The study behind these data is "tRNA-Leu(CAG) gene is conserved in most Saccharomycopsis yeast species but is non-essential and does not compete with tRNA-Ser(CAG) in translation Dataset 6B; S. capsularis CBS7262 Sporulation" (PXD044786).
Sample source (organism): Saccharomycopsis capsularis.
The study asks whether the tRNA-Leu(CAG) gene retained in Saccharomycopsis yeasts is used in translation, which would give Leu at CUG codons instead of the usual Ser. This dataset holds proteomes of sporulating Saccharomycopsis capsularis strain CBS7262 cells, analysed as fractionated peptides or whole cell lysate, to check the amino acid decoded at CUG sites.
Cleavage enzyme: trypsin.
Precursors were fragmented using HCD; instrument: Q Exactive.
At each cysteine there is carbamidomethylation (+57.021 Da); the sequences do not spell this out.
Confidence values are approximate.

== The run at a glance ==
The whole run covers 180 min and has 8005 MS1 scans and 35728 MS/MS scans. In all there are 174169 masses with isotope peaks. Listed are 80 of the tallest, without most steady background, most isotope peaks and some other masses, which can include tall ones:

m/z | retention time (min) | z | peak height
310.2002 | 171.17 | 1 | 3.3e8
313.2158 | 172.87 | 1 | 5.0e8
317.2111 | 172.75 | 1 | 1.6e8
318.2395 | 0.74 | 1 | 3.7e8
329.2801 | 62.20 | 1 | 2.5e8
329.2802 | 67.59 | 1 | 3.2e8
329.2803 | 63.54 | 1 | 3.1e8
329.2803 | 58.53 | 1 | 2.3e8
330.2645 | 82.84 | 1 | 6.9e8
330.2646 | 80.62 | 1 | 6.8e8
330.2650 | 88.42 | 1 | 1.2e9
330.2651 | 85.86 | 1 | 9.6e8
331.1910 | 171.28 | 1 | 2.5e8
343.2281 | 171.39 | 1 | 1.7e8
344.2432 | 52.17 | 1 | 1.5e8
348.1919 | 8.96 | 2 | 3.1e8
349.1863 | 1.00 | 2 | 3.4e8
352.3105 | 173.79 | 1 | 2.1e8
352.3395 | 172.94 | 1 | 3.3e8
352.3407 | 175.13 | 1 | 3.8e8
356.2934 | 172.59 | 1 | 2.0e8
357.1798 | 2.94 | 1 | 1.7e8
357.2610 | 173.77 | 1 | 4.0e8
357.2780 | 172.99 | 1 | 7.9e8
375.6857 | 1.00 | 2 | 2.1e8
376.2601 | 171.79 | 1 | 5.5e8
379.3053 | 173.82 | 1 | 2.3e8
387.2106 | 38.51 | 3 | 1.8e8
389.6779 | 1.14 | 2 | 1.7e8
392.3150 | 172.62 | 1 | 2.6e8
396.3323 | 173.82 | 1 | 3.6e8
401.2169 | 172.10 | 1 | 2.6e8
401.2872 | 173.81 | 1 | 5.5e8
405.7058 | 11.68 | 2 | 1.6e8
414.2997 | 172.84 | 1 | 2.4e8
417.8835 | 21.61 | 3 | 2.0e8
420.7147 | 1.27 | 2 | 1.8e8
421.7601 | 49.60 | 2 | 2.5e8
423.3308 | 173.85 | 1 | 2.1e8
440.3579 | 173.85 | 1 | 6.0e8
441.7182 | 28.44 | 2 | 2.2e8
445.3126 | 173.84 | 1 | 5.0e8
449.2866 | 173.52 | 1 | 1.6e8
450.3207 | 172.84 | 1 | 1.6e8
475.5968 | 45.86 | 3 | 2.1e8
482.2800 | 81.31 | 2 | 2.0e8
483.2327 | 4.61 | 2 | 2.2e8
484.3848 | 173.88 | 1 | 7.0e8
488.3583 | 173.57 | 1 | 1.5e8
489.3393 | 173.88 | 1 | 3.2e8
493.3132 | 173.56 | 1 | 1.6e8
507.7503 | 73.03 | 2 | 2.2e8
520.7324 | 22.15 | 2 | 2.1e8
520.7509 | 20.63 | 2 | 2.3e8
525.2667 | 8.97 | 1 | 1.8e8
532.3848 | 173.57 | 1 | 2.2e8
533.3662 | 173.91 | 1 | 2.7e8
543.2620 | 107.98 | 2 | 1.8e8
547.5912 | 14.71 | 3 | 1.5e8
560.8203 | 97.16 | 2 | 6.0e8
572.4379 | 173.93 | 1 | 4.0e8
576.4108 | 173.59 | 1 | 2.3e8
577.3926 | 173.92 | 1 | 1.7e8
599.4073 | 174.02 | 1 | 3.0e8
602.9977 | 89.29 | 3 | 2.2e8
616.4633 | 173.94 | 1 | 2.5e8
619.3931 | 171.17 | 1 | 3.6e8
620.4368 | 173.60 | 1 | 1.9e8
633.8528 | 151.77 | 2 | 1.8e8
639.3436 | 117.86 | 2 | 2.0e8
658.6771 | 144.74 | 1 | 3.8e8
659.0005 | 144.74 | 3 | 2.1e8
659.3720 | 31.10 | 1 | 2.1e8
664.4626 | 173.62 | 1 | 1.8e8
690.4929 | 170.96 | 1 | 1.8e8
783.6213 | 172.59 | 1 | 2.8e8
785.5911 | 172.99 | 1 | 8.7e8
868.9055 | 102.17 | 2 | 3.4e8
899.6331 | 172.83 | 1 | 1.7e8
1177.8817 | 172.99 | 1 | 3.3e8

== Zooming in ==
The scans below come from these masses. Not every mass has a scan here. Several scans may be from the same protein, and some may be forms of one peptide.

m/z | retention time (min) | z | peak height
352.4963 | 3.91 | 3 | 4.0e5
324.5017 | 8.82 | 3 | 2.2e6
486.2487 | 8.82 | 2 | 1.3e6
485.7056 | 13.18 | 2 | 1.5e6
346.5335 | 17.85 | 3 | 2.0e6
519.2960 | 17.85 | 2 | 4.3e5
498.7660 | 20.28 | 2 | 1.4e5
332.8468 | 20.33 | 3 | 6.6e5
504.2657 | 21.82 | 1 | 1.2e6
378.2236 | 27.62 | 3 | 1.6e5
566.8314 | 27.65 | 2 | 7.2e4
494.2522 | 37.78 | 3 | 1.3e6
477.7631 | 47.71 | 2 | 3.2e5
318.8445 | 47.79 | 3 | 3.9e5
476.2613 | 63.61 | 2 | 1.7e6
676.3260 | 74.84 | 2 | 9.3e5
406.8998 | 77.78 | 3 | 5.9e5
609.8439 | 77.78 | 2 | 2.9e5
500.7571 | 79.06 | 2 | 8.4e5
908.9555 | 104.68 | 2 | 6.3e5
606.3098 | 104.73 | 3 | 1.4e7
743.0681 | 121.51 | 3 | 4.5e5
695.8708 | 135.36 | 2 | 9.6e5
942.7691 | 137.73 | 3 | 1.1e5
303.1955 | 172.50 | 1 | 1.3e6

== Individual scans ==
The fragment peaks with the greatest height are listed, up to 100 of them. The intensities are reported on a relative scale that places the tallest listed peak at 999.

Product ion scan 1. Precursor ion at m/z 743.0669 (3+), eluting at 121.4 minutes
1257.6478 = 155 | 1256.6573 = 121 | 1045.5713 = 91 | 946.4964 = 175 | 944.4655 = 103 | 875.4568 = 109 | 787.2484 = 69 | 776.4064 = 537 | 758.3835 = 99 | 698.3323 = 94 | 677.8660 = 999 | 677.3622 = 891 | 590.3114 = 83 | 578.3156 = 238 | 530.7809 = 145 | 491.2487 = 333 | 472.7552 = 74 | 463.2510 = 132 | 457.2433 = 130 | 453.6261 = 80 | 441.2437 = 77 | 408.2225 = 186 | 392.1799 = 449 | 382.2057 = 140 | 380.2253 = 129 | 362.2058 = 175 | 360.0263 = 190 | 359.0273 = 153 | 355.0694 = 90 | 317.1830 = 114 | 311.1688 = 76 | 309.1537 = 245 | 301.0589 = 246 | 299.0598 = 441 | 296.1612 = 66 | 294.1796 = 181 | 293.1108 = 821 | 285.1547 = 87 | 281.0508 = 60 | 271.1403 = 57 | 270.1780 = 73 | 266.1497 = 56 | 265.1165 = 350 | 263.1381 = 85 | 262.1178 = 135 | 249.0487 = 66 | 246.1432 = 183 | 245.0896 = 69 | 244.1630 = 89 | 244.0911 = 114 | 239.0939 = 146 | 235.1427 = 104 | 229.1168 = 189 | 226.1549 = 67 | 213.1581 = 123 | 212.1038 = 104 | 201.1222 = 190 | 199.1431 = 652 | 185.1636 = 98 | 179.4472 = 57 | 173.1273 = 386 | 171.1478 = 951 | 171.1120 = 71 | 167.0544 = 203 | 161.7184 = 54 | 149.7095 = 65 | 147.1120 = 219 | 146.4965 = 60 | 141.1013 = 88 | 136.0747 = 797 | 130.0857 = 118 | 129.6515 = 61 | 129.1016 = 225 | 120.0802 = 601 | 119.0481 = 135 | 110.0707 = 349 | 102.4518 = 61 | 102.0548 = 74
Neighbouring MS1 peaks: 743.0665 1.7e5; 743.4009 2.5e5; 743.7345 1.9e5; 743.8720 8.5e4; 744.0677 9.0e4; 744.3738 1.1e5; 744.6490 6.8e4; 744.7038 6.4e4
Labelled peaks:
677.8660  y12²⁺ 13C
171.1478  a2
677.3622  y12²⁺
293.1108  internal YE
136.0747  Y immonium
199.1431  b2
120.0802  F immonium
776.4064  y6
392.1799  internal VYE
265.1165  internal YE-CO
110.0707  H immonium
491.2487  b4
309.1537  internal NPP
578.3156  y4
129.1016  y1-H2O
147.1120  y1
201.1222  internal EV-CO
229.1168  internal EV
408.2225  internal PPNV
294.1796  y2
362.2058  b3
946.4964  y8
382.2057  internal IGNP
463.2510  a4
213.1581  internal VI
1256.6573  y11
130.0857  y1-NH3
875.4568  y7
212.1038  internal NP
235.1427  internal VY-CO
758.3835  y6-H2O
185.1636  internal VI-CO
1045.5713  y9
285.1547  internal IGN
263.1381  internal VY
590.3114  b5
441.2437  y3
311.1688  internal PNV
102.0548  E immonium
270.1780  internal VIG
171.1120  internal IG
Possible identities:
  VVYEVIGNPPNVAVPTHFFK [0.99]
Protein: Endonuclease (DASC09_031080, A0AAV5QLX7, Saccharomycopsis crataegensis)

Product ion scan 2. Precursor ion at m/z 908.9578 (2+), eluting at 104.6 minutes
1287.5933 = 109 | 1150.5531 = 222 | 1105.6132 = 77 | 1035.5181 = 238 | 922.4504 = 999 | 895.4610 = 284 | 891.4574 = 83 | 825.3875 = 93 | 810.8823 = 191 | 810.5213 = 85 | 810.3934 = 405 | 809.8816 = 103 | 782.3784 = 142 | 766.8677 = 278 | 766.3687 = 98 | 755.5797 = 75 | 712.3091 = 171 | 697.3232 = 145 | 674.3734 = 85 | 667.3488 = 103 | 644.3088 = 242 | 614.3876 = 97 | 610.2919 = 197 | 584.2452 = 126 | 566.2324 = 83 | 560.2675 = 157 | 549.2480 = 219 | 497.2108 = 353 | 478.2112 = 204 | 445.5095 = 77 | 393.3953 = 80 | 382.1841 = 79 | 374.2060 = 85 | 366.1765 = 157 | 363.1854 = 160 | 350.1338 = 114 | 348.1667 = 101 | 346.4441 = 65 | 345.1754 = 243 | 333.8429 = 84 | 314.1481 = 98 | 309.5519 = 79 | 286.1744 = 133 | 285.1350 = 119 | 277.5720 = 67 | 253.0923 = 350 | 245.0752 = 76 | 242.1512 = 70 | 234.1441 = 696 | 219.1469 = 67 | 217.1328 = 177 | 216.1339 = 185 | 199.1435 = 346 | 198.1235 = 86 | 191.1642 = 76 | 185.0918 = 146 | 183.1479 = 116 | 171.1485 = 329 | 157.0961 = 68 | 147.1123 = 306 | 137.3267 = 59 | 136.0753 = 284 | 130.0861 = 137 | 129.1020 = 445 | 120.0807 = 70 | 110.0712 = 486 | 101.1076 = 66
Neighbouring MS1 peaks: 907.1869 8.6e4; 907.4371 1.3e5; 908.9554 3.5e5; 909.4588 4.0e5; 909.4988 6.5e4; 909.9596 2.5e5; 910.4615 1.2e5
Labelled peaks:
922.4504  y8
234.1441  y2
110.0712  H immonium
129.1020  y1-H2O
497.2108  internal PFHD
253.0923  internal HD
199.1435  b2
171.1485  a2
147.1123  y1
136.0753  Y immonium
895.4610  b8
345.1754  y3-H2O
644.3088  y11²⁺
1035.5181  y9
1150.5531  y10
549.2480  y5
478.2112  y4
610.2919  internal PFHDI
216.1339  y2-H2O
712.3091  y6
363.1854  y3
560.2675  internal PLYAD
366.1765  internal HDI
185.0918  internal SP
782.3784  b7
130.0861  y1-NH3
286.1744  b3
285.1350  internal FH
350.1338  internal YAD
809.8816  y14²⁺
667.3488  b6
766.3687  y13²⁺
825.3875  y7
374.2060  internal PLY
382.1841  internal PFH
245.0752  internal DE
120.0807  F immonium
157.0961  internal SP-CO
101.1076  K immonium
Possible identities:
  VVSPFHDIPLYADESK [0.99]
Protein: Inorganic pyrophosphatase (DASC09_063420, A0AAV5QVN7, Saccharomycopsis crataegensis)

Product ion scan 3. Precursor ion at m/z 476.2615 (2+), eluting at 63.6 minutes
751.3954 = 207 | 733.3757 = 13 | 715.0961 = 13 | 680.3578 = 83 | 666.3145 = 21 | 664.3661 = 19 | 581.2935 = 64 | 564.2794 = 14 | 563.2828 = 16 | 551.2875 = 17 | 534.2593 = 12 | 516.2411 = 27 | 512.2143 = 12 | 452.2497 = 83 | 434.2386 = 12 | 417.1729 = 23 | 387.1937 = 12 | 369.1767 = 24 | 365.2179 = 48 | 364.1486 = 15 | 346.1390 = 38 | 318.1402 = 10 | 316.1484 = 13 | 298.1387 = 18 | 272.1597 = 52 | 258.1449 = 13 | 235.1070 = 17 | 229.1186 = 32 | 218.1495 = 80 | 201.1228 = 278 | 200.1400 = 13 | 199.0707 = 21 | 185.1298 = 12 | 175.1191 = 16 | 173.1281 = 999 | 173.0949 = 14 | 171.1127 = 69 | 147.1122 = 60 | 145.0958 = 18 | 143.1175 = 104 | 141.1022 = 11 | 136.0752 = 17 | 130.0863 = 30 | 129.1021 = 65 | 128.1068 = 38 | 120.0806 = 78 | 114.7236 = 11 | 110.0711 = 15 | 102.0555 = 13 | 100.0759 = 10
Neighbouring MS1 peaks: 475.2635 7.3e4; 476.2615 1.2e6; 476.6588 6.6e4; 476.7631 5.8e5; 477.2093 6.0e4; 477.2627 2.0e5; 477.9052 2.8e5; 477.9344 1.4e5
Labelled peaks:
173.1281  a2
201.1228  b2
751.3954  y7
143.1175  internal AV-CO
680.3578  y6
452.2497  y4
218.1495  y2
120.0806  F immonium
171.1127  internal AV
129.1021  y1-H2O
581.2935  y5
147.1122  y1
272.1597  b3
365.2179  y3
346.1390  internal ESF-H2O
229.1186  internal VE
130.0863  y1-NH3
298.1387  internal VES-H2O
235.1070  internal SF
563.2828  y5-H2O
364.1486  internal ESF
200.1400  y2-H2O
102.0555  E immonium
316.1484  internal VES
434.2386  y4-H2O
185.1298  internal LA
Possible identities:
  SLAVESFAK [0.99]
Protein: CCT-beta (DASC09_006810, A0AAV5QFC1, Saccharomycopsis crataegensis)

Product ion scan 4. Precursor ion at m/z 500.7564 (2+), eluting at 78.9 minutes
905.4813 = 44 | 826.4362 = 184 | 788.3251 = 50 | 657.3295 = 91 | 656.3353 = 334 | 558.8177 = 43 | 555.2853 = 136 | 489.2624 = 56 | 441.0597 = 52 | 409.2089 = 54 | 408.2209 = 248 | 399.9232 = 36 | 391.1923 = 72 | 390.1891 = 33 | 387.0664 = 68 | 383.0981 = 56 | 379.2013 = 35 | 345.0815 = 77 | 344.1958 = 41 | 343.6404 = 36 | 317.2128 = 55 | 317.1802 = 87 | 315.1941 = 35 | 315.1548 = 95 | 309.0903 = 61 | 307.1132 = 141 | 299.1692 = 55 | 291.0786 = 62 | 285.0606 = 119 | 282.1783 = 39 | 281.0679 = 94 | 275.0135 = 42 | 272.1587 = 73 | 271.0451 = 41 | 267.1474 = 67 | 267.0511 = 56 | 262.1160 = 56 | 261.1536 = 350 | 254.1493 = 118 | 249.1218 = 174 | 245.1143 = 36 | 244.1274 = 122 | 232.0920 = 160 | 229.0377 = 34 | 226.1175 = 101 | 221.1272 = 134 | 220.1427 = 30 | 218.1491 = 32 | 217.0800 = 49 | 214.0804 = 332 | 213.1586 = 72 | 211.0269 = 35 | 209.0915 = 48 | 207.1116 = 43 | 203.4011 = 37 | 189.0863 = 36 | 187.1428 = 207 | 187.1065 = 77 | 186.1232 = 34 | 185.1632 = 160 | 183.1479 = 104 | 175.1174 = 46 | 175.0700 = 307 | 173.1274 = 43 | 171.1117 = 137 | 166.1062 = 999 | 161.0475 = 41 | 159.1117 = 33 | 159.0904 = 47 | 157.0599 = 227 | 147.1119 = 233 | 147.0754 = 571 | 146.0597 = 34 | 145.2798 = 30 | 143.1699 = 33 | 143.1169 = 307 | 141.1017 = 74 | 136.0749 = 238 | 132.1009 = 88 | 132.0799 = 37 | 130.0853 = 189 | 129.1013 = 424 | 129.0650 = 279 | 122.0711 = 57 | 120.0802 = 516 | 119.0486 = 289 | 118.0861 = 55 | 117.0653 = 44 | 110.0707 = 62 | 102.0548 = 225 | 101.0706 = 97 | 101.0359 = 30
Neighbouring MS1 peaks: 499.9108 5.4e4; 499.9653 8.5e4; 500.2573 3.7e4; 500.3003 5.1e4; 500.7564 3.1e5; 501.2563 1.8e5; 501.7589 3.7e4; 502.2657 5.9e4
Labelled peaks:
147.0754  a2
120.0802  F immonium
129.1013  y1-H2O
261.1536  y2
656.3353  y5
214.0804  b3-H2O
175.0700  b2
408.2209  y3
147.1119  y1
157.0599  b2-H2O
130.0853  y1-NH3
826.4362  y7
232.0920  b3
555.2853  y4
244.1274  y2-NH3
254.1493  internal GLT-H2O
272.1587  internal GLT
391.1923  y3-NH3
Possible identities:
  SSGLTFFNK [0.99]
Protein: Endonuclease (DASC09_031080, A0AAV5QLX7, Saccharomycopsis crataegensis)

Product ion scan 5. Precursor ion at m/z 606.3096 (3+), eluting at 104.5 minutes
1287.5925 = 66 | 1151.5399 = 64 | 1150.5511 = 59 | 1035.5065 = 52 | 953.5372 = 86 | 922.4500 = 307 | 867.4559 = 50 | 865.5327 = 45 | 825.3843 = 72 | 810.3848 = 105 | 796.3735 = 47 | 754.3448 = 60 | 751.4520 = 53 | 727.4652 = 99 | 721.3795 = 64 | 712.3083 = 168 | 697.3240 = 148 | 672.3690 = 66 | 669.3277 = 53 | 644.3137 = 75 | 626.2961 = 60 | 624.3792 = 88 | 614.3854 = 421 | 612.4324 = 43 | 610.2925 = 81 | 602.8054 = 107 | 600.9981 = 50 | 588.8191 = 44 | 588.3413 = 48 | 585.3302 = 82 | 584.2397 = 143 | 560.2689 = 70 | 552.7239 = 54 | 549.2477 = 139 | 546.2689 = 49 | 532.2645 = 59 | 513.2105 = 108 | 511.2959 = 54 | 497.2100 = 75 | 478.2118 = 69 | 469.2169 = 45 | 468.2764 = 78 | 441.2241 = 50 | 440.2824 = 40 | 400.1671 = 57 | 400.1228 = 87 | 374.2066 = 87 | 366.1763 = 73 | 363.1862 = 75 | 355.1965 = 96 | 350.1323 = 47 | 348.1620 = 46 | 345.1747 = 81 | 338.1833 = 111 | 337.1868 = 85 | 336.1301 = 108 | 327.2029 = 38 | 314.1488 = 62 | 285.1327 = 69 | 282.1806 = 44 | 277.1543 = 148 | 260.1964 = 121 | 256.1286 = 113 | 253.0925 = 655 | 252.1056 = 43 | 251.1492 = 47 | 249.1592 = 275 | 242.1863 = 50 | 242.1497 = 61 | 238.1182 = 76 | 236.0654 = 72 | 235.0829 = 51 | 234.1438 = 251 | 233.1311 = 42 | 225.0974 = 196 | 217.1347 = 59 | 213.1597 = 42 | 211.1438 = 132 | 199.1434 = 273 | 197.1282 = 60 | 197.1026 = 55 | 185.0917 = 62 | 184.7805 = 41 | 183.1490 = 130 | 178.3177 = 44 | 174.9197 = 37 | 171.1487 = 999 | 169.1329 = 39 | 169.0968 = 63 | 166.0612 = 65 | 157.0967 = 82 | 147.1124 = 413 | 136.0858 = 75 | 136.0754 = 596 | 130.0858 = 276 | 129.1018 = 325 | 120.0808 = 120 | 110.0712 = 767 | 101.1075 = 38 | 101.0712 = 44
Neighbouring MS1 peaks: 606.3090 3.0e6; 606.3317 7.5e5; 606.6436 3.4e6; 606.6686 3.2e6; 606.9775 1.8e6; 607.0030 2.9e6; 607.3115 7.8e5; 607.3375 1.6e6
The same neutral mass as scan 2, at another charge and at about the same time. The peaks in common include scan 2's y3, y4, y5, y6, y7, y8, y10 and y11²⁺.
Labelled peaks:
171.1487  a2
110.0712  H immonium
136.0754  Y immonium
147.1124  y1
129.1018  y1-H2O
922.4500  y8
130.0858  y1-NH3
199.1434  b2
234.1438  y2
712.3083  y6
549.2477  y5
120.0808  F immonium
374.2066  internal PLY
345.1747  y3-H2O
610.2925  internal PFHDI
497.2100  internal PFHD
363.1862  y3
644.3137  y11²⁺
366.1763  internal HDI
825.3843  y7
560.2689  internal PLYAD
478.2118  y4
1150.5511  y10
350.1323  internal YAD
469.2169  internal SPFH
101.1075  K immonium
Possible identities:
  VVSPFHDIPLYADESK [0.99]
Protein: Inorganic pyrophosphatase (DASC09_063420, A0AAV5QVN7, Saccharomycopsis crataegensis)

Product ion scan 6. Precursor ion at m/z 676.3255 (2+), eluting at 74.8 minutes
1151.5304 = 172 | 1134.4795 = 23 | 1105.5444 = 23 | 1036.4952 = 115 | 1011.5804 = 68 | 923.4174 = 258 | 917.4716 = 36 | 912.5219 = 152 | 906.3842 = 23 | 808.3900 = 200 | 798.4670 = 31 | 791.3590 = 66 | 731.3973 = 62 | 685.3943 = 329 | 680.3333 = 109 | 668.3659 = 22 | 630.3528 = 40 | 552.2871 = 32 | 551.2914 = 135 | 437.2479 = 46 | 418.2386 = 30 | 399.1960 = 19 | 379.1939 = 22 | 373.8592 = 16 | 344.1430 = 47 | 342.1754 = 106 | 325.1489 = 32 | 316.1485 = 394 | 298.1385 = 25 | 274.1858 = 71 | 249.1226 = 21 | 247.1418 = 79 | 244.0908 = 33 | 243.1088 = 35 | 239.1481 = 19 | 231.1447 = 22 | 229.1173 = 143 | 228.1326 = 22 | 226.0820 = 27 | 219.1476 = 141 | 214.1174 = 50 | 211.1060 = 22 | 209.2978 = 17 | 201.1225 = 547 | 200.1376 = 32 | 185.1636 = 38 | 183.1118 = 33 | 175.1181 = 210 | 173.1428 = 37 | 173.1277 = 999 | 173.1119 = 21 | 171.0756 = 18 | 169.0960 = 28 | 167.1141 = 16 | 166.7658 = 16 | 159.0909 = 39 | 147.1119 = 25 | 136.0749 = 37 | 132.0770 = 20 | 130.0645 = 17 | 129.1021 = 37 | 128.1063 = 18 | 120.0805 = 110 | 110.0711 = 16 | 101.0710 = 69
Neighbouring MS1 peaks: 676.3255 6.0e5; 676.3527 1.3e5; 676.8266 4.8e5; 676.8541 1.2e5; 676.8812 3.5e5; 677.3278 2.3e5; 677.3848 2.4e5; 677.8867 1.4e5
Labelled peaks:
173.1277  a2
201.1225  b2
316.1485  b3
923.4174  y7
175.1181  y1
808.3900  y6
1151.5304  y9
229.1173  internal LD
551.2914  y4
1036.4952  y8
680.3333  y5
274.1858  y2
101.0710  Q immonium
791.3590  y6-NH3
344.1430  internal DLD
437.2479  y3
136.0749  Y immonium
244.0908  internal DQ
183.1118  b2-H2O
298.1385  b3-H2O
906.3842  y7-NH3
Possible identities:
  SLDLDQENYVR [0.99]
Protein: 2-oxoglutarate reductase (DASC09_017610, A0AAV5QID5, Saccharomycopsis crataegensis)

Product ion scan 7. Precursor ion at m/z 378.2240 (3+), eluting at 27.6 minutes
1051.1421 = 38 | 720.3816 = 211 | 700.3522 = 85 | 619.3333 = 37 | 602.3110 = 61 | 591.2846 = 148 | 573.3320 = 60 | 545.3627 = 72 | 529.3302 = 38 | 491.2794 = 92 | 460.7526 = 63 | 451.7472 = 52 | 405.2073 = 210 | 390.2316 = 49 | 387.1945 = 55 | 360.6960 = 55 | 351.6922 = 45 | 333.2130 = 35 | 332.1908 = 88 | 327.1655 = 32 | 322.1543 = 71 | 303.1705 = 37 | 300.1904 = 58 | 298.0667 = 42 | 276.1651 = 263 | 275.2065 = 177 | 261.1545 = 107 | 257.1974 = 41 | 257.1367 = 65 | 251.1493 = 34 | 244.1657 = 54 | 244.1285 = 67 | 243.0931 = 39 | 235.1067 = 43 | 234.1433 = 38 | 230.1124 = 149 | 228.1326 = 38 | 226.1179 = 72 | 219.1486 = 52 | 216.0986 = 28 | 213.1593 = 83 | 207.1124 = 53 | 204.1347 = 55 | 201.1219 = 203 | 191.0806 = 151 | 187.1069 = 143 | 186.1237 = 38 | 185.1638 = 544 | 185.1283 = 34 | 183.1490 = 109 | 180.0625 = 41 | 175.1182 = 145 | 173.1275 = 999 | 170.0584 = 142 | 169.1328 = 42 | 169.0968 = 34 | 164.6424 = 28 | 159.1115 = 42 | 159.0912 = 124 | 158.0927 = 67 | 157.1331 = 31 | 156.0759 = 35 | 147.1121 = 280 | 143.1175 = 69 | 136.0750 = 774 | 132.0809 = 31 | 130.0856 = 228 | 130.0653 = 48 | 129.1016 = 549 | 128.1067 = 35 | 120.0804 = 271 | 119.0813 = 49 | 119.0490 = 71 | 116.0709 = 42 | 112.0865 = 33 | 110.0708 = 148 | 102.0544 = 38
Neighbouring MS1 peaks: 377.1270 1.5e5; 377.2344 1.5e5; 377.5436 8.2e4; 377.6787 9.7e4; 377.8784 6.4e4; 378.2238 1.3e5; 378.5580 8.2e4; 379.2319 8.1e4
Labelled peaks:
129.1016  y1-H2O
185.1638  a2
147.1121  y1
130.0856  y1-NH3
720.3816  y6
275.2065  y2
187.1069  y3-NH3²⁺
491.2794  y4
213.1593  b2
460.7526  y8²⁺
602.3110  y5-NH3
300.1904  b3
360.6960  y6²⁺
451.7472  y8-H2O²⁺
390.2316  y3
351.6922  y6-H2O²⁺
257.1974  y2-H2O
619.3333  y5
Possible identities:
  LVSLTQTDKK [0.99]
Protein: Ribosome assembly factor mrt4 (DASC09_001280, A0AAV5QF32, Saccharomycopsis crataegensis)

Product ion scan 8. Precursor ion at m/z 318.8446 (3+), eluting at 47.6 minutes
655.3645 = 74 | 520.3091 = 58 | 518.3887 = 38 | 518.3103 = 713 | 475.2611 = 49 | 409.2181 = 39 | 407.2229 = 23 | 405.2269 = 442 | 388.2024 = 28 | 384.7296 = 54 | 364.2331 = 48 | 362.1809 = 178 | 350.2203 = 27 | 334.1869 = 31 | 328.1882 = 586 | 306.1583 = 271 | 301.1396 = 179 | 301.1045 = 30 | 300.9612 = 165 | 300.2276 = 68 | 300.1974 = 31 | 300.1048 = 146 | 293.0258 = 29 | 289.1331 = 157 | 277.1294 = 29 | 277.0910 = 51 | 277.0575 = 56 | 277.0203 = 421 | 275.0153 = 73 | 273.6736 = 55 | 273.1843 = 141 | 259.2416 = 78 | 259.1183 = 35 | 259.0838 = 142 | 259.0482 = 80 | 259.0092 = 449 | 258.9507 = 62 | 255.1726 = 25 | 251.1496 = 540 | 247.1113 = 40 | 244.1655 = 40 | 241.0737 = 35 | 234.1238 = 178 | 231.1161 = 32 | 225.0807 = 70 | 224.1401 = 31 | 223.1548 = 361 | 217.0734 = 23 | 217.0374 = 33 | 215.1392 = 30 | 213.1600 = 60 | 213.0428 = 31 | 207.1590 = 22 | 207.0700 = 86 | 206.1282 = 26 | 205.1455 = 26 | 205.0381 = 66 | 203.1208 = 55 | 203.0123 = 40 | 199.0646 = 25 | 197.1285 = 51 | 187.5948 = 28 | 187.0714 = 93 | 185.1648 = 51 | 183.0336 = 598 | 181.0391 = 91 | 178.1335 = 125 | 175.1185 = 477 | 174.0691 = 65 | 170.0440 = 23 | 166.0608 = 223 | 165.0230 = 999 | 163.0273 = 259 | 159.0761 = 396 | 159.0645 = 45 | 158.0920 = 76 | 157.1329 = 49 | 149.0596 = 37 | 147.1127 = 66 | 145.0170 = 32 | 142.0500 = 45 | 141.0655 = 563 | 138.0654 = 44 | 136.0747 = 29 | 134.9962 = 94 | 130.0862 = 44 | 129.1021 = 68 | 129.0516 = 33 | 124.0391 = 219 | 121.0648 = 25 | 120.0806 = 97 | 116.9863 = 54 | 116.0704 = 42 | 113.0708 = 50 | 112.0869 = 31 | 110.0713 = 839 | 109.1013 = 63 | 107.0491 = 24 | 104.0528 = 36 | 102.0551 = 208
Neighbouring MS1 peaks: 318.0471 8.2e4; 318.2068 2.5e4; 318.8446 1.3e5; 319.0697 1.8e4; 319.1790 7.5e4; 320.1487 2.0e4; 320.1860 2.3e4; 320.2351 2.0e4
Labelled peaks:
110.0713  H immonium
518.3103  y4
328.1882  y5²⁺
175.1185  y1
405.2269  y3
159.0761  a2
306.1583  y2
102.0551  E immonium
289.1331  y2-NH3
187.0714  b2
158.0920  y1-NH3
655.3645  y5
384.7296  y6²⁺
364.2331  internal LHI
104.0528  M immonium
112.0869  R-NH3 immonium
388.2024  y3-NH3
350.2203  internal HIV
Possible identities:
  GELHIVMR [0.99]
Protein: Phospho-2-dehydro-3-deoxyheptonate aldolase (DASC09_002700, A0AAV5QEU8, Saccharomycopsis crataegensis)

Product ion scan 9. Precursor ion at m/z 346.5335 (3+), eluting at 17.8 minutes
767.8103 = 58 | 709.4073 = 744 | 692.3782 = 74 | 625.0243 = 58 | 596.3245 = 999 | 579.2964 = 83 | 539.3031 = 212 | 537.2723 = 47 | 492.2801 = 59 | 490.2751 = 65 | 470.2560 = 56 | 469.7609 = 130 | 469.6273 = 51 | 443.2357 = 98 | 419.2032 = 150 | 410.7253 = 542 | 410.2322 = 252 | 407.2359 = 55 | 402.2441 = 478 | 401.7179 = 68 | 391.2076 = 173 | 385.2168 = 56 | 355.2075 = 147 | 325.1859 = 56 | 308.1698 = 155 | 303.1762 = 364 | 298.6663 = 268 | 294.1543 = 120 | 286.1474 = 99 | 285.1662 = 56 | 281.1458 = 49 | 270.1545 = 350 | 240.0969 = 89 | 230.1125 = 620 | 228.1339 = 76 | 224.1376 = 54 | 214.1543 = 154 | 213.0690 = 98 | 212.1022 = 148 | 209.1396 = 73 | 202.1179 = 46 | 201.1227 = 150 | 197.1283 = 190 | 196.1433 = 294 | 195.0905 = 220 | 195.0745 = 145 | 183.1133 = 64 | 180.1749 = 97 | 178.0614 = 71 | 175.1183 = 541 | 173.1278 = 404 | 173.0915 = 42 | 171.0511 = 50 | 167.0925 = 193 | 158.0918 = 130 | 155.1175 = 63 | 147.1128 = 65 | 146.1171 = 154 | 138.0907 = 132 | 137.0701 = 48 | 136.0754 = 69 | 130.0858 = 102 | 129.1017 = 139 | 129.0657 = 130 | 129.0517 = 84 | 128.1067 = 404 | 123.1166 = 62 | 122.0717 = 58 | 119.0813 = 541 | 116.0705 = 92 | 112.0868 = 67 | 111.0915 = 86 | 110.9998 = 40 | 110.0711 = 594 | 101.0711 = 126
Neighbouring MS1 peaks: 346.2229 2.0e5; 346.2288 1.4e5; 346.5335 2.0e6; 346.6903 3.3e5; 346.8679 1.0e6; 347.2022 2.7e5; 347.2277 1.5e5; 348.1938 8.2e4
Labelled peaks:
596.3245  y5
709.4073  y6
230.1125  internal TQ
110.0711  H immonium
410.7253  y7-NH3²⁺
175.1183  y1
402.2441  y3
173.1278  a2
303.1762  y2
270.1545  y4²⁺
298.6663  y5²⁺
539.3031  y4
308.1698  internal LGH
201.1227  b2
212.1022  internal TQ-H2O
355.2075  y6²⁺
469.7609  y8²⁺
158.0918  y1-NH3
101.0711  Q immonium
294.1543  internal GHV
286.1474  y2-NH3
579.2964  y5-NH3
228.1339  internal VQ
692.3782  y6-NH3
112.0868  R-NH3 immonium
183.1133  b2-H2O
385.2168  y3-NH3
285.1662  y2-H2O
407.2359  internal LGHV
202.1179  internal TQ-CO
Possible identities:
  VTQLGHVQR [0.99]
Protein: ATP-dependent 6-phosphofructokinase (DASC09_060710, A0AAV5QVX4, Saccharomycopsis crataegensis)

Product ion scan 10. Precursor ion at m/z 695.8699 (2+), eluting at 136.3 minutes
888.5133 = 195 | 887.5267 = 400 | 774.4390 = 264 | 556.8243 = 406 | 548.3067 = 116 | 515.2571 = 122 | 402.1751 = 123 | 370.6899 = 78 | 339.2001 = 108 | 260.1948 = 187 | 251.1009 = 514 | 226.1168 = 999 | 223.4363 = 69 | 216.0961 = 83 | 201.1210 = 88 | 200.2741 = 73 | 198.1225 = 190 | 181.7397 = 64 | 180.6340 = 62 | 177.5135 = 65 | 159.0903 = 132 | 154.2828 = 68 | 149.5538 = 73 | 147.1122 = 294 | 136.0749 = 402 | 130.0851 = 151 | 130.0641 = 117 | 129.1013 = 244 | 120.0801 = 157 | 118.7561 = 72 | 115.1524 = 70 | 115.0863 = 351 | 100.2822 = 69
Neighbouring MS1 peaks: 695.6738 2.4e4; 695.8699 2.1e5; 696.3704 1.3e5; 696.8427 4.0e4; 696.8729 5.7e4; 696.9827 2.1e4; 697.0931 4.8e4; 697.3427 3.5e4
Labelled peaks: nothing assigned
Possible identities: no confident match

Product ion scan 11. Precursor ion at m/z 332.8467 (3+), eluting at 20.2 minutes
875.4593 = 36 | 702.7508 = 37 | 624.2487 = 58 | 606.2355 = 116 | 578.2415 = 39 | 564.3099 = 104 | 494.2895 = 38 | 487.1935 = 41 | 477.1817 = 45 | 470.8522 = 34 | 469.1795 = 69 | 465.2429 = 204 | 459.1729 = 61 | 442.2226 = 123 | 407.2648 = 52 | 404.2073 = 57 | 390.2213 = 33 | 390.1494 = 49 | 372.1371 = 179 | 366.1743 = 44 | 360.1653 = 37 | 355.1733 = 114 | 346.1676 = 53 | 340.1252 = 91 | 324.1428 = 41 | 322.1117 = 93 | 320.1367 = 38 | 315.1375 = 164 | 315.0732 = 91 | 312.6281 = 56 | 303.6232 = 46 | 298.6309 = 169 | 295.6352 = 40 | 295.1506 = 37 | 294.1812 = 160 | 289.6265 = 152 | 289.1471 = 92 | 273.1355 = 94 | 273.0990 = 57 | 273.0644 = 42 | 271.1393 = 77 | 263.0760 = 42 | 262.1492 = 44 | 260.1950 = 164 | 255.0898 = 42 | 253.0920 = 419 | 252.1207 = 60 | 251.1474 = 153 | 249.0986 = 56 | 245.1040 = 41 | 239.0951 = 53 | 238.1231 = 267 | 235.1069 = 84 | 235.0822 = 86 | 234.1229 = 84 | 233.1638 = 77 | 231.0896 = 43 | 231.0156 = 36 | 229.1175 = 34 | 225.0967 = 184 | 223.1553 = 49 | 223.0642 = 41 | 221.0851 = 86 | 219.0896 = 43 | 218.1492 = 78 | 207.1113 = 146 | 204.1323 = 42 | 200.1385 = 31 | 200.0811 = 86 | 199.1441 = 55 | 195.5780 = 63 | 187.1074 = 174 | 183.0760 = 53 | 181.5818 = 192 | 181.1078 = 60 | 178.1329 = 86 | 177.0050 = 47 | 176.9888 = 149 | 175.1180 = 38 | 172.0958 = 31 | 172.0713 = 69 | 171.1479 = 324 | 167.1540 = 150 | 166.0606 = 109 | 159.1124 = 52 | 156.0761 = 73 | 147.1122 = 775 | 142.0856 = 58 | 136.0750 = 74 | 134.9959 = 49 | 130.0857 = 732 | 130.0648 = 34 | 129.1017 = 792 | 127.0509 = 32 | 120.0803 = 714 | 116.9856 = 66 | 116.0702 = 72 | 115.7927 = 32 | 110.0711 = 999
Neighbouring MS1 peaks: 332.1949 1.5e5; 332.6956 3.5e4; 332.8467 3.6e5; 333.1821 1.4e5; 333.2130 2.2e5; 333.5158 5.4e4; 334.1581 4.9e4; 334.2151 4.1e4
Labelled peaks:
110.0711  H immonium
129.1017  y1-H2O
147.1122  y1
130.0857  y1-NH3
120.0803  F immonium
260.1950  y2
251.1474  b2
442.2226  y7²⁺
322.1117  internal DHS-H2O
340.1252  internal DHS
252.1207  b4²⁺
407.2648  y3
390.1494  internal HDH
223.1553  a2
477.1817  internal HDHS
366.1743  b3
204.1323  y3²⁺
487.1935  internal DHSF
295.6352  b5²⁺
494.2895  y4
295.1506  y7³⁺
360.1653  b6-H2O²⁺
Possible identities:
  LHDHSFIK [0.99]
Protein: Uricase (DASC09_028280, A0AAV5QMX0, Saccharomycopsis crataegensis)

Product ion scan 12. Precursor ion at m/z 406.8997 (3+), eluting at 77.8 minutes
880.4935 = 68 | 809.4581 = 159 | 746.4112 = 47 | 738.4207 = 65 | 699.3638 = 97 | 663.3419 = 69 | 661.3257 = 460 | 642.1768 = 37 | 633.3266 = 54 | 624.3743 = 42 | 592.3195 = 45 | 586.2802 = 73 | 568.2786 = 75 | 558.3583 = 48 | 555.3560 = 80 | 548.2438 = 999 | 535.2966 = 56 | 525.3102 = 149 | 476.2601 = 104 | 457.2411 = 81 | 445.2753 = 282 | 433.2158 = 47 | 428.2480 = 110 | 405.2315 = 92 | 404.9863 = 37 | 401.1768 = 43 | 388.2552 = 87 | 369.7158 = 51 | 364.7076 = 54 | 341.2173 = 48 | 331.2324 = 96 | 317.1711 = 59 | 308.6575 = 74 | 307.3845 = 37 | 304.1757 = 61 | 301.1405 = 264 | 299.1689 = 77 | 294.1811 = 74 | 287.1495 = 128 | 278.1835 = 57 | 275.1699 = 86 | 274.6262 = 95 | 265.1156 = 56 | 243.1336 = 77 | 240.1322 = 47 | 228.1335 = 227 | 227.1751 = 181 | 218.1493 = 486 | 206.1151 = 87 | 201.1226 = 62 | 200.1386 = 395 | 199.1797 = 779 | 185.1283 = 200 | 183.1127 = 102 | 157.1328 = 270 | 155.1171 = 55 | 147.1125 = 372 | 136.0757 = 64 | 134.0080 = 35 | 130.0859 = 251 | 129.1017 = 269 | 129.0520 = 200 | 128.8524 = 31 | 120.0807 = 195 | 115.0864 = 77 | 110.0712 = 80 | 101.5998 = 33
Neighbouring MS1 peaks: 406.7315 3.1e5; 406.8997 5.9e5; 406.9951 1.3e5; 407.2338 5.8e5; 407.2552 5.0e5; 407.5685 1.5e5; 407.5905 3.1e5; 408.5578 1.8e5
Labelled peaks:
548.2438  b4
218.1493  y2
661.3257  b5
200.1386  y2-H2O
147.1125  y1
445.2753  y4
157.1328  internal IA-CO
129.1017  y1-H2O
130.0859  y1-NH3
228.1335  internal IN
185.1283  internal IA
120.0807  F immonium
287.1495  b2-NH3
428.2480  y4-NH3
331.2324  y3
274.6262  b4²⁺
299.1689  internal NIA
201.1226  y2-NH3
304.1757  b2
558.3583  y5
341.2173  internal LIN
433.2158  b3
401.1768  internal RED
Possible identities:
  FREDLINIAK [0.99]
Protein: CCT-beta (DASC09_006810, A0AAV5QFC1, Saccharomycopsis crataegensis)
Probable second peptide in the scan: LLLAANVHLGAK (3+), giving b2 227.1751, y3 275.1699, y4 388.2552, y5 525.3102, y7 738.4207, y8 809.4581, y9 880.4935

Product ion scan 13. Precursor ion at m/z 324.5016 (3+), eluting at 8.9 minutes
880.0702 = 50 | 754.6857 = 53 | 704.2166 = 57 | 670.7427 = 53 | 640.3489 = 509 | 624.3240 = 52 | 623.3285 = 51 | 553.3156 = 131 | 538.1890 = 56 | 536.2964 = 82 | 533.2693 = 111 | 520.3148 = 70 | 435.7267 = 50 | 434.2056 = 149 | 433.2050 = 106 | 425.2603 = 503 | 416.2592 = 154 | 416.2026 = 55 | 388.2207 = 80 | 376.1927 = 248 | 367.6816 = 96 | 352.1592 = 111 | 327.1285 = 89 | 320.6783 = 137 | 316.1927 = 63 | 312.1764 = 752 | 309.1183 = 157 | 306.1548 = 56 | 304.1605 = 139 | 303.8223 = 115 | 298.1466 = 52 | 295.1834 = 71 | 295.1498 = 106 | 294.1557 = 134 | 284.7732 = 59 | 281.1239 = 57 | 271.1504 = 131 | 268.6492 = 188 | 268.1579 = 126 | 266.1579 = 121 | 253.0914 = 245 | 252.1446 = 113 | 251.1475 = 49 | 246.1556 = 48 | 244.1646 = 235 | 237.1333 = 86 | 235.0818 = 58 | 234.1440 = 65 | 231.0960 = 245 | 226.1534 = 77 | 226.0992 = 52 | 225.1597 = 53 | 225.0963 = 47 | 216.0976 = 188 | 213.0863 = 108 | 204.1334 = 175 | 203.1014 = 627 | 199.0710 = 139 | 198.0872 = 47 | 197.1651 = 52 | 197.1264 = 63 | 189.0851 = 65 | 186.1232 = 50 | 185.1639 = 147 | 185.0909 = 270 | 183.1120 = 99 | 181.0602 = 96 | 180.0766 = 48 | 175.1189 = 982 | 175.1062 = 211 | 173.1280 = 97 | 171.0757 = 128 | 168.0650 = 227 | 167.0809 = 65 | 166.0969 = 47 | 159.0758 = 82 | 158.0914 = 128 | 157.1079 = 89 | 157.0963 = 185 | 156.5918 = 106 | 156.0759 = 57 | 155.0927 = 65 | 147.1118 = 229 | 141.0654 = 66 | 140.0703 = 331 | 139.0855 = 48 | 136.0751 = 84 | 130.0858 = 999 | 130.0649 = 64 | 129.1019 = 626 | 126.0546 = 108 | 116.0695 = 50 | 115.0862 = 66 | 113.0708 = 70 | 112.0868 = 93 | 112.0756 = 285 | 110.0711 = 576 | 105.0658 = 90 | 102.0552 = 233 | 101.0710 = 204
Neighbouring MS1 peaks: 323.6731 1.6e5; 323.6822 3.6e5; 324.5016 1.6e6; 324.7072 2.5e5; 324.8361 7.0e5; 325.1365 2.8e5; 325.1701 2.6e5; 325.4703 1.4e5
Labelled peaks:
175.1189  y1
312.1764  y2
203.1014  b2
110.0711  H immonium
640.3489  y5
425.2603  y3
185.0909  b2-H2O
376.1927  y6-H2O²⁺
102.0552  E immonium
175.1062  a2
101.0710  Q immonium
268.6492  y4-NH3²⁺
320.6783  y5²⁺
553.3156  y4
158.0914  y1-NH3
156.5918  y2²⁺
295.1498  y2-NH3
112.0868  R-NH3 immonium
157.1079  y1-H2O
536.2964  y4-NH3
623.3285  y5-NH3
435.7267  y7²⁺
Possible identities:
  TTESQLHR [0.99]
Protein: Phospho-2-dehydro-3-deoxyheptonate aldolase (DASC09_002700, A0AAV5QEU8, Saccharomycopsis crataegensis)

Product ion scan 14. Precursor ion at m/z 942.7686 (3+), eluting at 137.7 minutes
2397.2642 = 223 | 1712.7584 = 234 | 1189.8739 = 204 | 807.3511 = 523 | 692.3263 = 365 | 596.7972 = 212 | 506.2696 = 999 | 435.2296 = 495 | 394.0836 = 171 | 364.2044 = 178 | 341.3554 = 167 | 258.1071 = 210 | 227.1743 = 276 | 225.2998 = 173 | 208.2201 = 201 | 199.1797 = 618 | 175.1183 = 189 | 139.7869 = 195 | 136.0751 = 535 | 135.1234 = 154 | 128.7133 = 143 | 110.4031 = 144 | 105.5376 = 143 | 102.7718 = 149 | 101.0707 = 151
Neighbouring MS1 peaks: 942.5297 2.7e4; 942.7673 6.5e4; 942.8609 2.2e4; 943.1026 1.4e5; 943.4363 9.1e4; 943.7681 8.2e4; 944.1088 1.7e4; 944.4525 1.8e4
Labelled peaks:
506.2696  y4
199.1797  a2
136.0751  Y immonium
807.3511  y7
435.2296  y3
692.3263  y6
227.1743  b2
258.1071  internal EQ
175.1183  y1
101.0707  Q immonium
Possible identities:
  LLENGDKWEQEIQYCLDADAPYR [0.90]
Protein: 4Fe-4S ferredoxin-type domain-containing protein (DASC09_036420, A0AAV5QP03, Saccharomycopsis crataegensis)

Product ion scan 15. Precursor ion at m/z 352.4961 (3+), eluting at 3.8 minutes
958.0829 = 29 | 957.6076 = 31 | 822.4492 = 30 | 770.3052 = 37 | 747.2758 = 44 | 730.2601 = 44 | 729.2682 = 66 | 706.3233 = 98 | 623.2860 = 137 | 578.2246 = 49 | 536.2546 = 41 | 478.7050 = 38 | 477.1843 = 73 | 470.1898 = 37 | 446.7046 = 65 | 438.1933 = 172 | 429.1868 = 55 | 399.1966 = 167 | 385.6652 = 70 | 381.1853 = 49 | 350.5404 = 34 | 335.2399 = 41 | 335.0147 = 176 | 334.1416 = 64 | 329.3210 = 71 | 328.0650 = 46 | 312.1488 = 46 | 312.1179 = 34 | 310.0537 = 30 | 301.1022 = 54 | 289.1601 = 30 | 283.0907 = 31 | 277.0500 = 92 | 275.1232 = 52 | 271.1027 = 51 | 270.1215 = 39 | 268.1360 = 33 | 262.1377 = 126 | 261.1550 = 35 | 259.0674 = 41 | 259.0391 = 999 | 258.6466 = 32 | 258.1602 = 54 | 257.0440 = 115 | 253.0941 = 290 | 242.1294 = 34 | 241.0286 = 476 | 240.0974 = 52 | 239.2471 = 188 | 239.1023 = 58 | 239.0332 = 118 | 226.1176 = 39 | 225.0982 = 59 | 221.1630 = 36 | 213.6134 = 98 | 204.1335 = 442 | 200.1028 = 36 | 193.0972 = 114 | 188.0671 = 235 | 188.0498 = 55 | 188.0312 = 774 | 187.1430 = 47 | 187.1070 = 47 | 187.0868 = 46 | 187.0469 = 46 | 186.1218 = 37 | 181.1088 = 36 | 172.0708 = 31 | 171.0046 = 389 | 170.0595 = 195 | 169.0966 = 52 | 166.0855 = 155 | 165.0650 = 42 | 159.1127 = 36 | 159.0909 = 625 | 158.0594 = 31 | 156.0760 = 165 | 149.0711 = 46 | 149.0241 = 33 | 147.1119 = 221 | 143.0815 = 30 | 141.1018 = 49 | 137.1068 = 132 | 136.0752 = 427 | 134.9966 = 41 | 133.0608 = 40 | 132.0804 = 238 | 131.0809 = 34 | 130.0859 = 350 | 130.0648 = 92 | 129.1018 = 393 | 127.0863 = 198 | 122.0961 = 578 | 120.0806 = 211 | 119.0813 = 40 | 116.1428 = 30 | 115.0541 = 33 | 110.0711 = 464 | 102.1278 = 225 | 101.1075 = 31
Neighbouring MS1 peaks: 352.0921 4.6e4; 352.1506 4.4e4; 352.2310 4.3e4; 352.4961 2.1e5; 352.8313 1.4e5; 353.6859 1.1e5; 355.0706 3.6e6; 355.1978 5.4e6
Labelled peaks:
159.0909  W immonium
110.0711  H immonium
129.1018  y1-H2O
130.0859  y1-NH3
147.1119  y1
399.1966  y3
623.2860  y5
262.1377  y2
706.3233  y6-CH4SO
385.6652  y6²⁺
446.7046  y7-CH4SO²⁺
258.1602  a2
381.1853  y3-H2O
312.1488  y5²⁺
536.2546  y4
478.7050  y7²⁺
470.1898  y7-NH3²⁺
200.1028  y3²⁺
101.1075  K immonium
Possible identities:
  VWM[+15.9949]SHHDK [0.98]
Protein: GMP synthase [glutamine-hydrolyzing] (DASC09_029500, A0AAV5QM50, Saccharomycopsis crataegensis)

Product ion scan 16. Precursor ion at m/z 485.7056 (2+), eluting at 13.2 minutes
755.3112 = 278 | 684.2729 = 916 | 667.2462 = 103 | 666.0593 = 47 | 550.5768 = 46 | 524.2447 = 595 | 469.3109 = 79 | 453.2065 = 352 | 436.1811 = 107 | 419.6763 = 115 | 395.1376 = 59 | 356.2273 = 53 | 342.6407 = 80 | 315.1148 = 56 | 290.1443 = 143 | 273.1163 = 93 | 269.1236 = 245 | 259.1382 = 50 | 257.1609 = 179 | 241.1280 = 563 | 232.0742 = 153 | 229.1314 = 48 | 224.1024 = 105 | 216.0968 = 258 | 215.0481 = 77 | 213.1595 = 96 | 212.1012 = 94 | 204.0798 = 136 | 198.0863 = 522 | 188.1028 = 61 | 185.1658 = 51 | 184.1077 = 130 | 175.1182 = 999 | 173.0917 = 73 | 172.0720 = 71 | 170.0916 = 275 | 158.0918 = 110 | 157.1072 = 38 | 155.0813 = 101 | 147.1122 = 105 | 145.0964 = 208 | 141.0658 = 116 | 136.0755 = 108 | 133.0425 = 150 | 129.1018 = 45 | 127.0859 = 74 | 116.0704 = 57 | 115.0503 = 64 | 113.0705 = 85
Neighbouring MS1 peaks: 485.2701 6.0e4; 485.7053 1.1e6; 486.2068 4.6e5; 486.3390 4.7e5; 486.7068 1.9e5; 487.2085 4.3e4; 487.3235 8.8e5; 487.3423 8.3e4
Labelled peaks:
175.1182  y1
684.2729  y5
524.2447  y4
198.0863  b3-H2O
453.2065  y3
755.3112  y6
216.0968  b3
269.1236  b4-H2O
145.0964  internal TA-CO
232.0742  internal AC
133.0425  C(cam) immonium
290.1443  y2
204.0798  internal AC-CO
419.6763  y7-H2O²⁺
158.0918  y1-NH3
136.0755  Y immonium
436.1811  y3-NH3
667.2462  y5-NH3
155.0813  internal TA-H2O
273.1163  y2-NH3
342.6407  y5²⁺
173.0917  internal TA
115.0503  b2
188.1028  a3
395.1376  internal CAY
157.1072  y1-H2O
Possible identities:
  GGTACAYDR [0.99]
Protein: ATP-dependent 6-phosphofructokinase (DASC09_060710, A0AAV5QVX4, Saccharomycopsis crataegensis)

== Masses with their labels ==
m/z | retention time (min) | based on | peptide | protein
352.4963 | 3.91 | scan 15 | VWM[+15.9949]SHHDK | GMP synthase [glutamine-hydrolyzing] (A0AAV5QM50)
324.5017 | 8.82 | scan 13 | TTESQLHR | Phospho-2-dehydro-3-deoxyheptonate aldolase (A0AAV5QEU8)
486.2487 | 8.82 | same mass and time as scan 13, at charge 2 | TTESQLHR | Phospho-2-dehydro-3-deoxyheptonate aldolase (A0AAV5QEU8)
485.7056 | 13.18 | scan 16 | GGTACAYDR | ATP-dependent 6-phosphofructokinase (A0AAV5QVX4)
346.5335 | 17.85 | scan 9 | VTQLGHVQR | ATP-dependent 6-phosphofructokinase (A0AAV5QVX4)
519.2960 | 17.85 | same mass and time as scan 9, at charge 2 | VTQLGHVQR | ATP-dependent 6-phosphofructokinase (A0AAV5QVX4)
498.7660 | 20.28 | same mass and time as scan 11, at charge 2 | LHDHSFIK | Uricase (A0AAV5QMX0)
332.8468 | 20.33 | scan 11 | LHDHSFIK | Uricase (A0AAV5QMX0)
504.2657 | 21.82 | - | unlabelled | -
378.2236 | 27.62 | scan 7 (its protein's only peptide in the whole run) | LVSLTQTDKK | Ribosome assembly factor mrt4 (A0AAV5QF32) (rests on one peptide)
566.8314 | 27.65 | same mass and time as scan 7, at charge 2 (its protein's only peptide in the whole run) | LVSLTQTDKK | Ribosome assembly factor mrt4 (A0AAV5QF32) (rests on one peptide)
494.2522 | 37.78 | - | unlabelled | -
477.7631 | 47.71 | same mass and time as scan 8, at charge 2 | GELHIVMR | Phospho-2-dehydro-3-deoxyheptonate aldolase (A0AAV5QEU8)
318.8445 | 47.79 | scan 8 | GELHIVMR | Phospho-2-dehydro-3-deoxyheptonate aldolase (A0AAV5QEU8)
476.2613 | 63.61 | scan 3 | SLAVESFAK | CCT-beta (A0AAV5QFC1)
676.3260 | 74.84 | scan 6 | SLDLDQENYVR | 2-oxoglutarate reductase (A0AAV5QID5)
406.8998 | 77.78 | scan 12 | FREDLINIAK | CCT-beta (A0AAV5QFC1)
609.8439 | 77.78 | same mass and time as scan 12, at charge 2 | FREDLINIAK | CCT-beta (A0AAV5QFC1)
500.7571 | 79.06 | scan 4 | SSGLTFFNK | Endonuclease (A0AAV5QLX7)
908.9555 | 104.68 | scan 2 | VVSPFHDIPLYADESK | Inorganic pyrophosphatase (A0AAV5QVN7)
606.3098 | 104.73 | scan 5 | VVSPFHDIPLYADESK | Inorganic pyrophosphatase (A0AAV5QVN7)
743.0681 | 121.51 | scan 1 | VVYEVIGNPPNVAVPTHFFK | Endonuclease (A0AAV5QLX7)
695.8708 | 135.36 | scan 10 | unlabelled | -
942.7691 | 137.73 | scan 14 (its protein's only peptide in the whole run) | LLENGDKWEQEIQYCLDADAPYR | 4Fe-4S ferredoxin-type domain-containing protein (A0AAV5QP03) (rests on one peptide)
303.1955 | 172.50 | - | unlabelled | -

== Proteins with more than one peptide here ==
- Scans 1 and 4: 2 peptides of Endonuclease (DASC09_031080, A0AAV5QLX7, Saccharomycopsis crataegensis). These scans cover residues 221-240 and 284-292 of its 336 residues.
- Scans 3 and 12: 2 peptides of CCT-beta (DASC09_006810, A0AAV5QFC1, Saccharomycopsis crataegensis). These scans cover residues 148-157 and 427-435 of its 529 residues.
- Scans 8 and 13: 2 peptides of Phospho-2-dehydro-3-deoxyheptonate aldolase (DASC09_002700, A0AAV5QEU8, Saccharomycopsis crataegensis). These scans cover residues 100-107 and 180-187 of its 374 residues.
- Scans 9 and 16: 2 peptides of ATP-dependent 6-phosphofructokinase (DASC09_060710, A0AAV5QVX4, Saccharomycopsis crataegensis). These scans cover residues 472-489 of its 974 residues.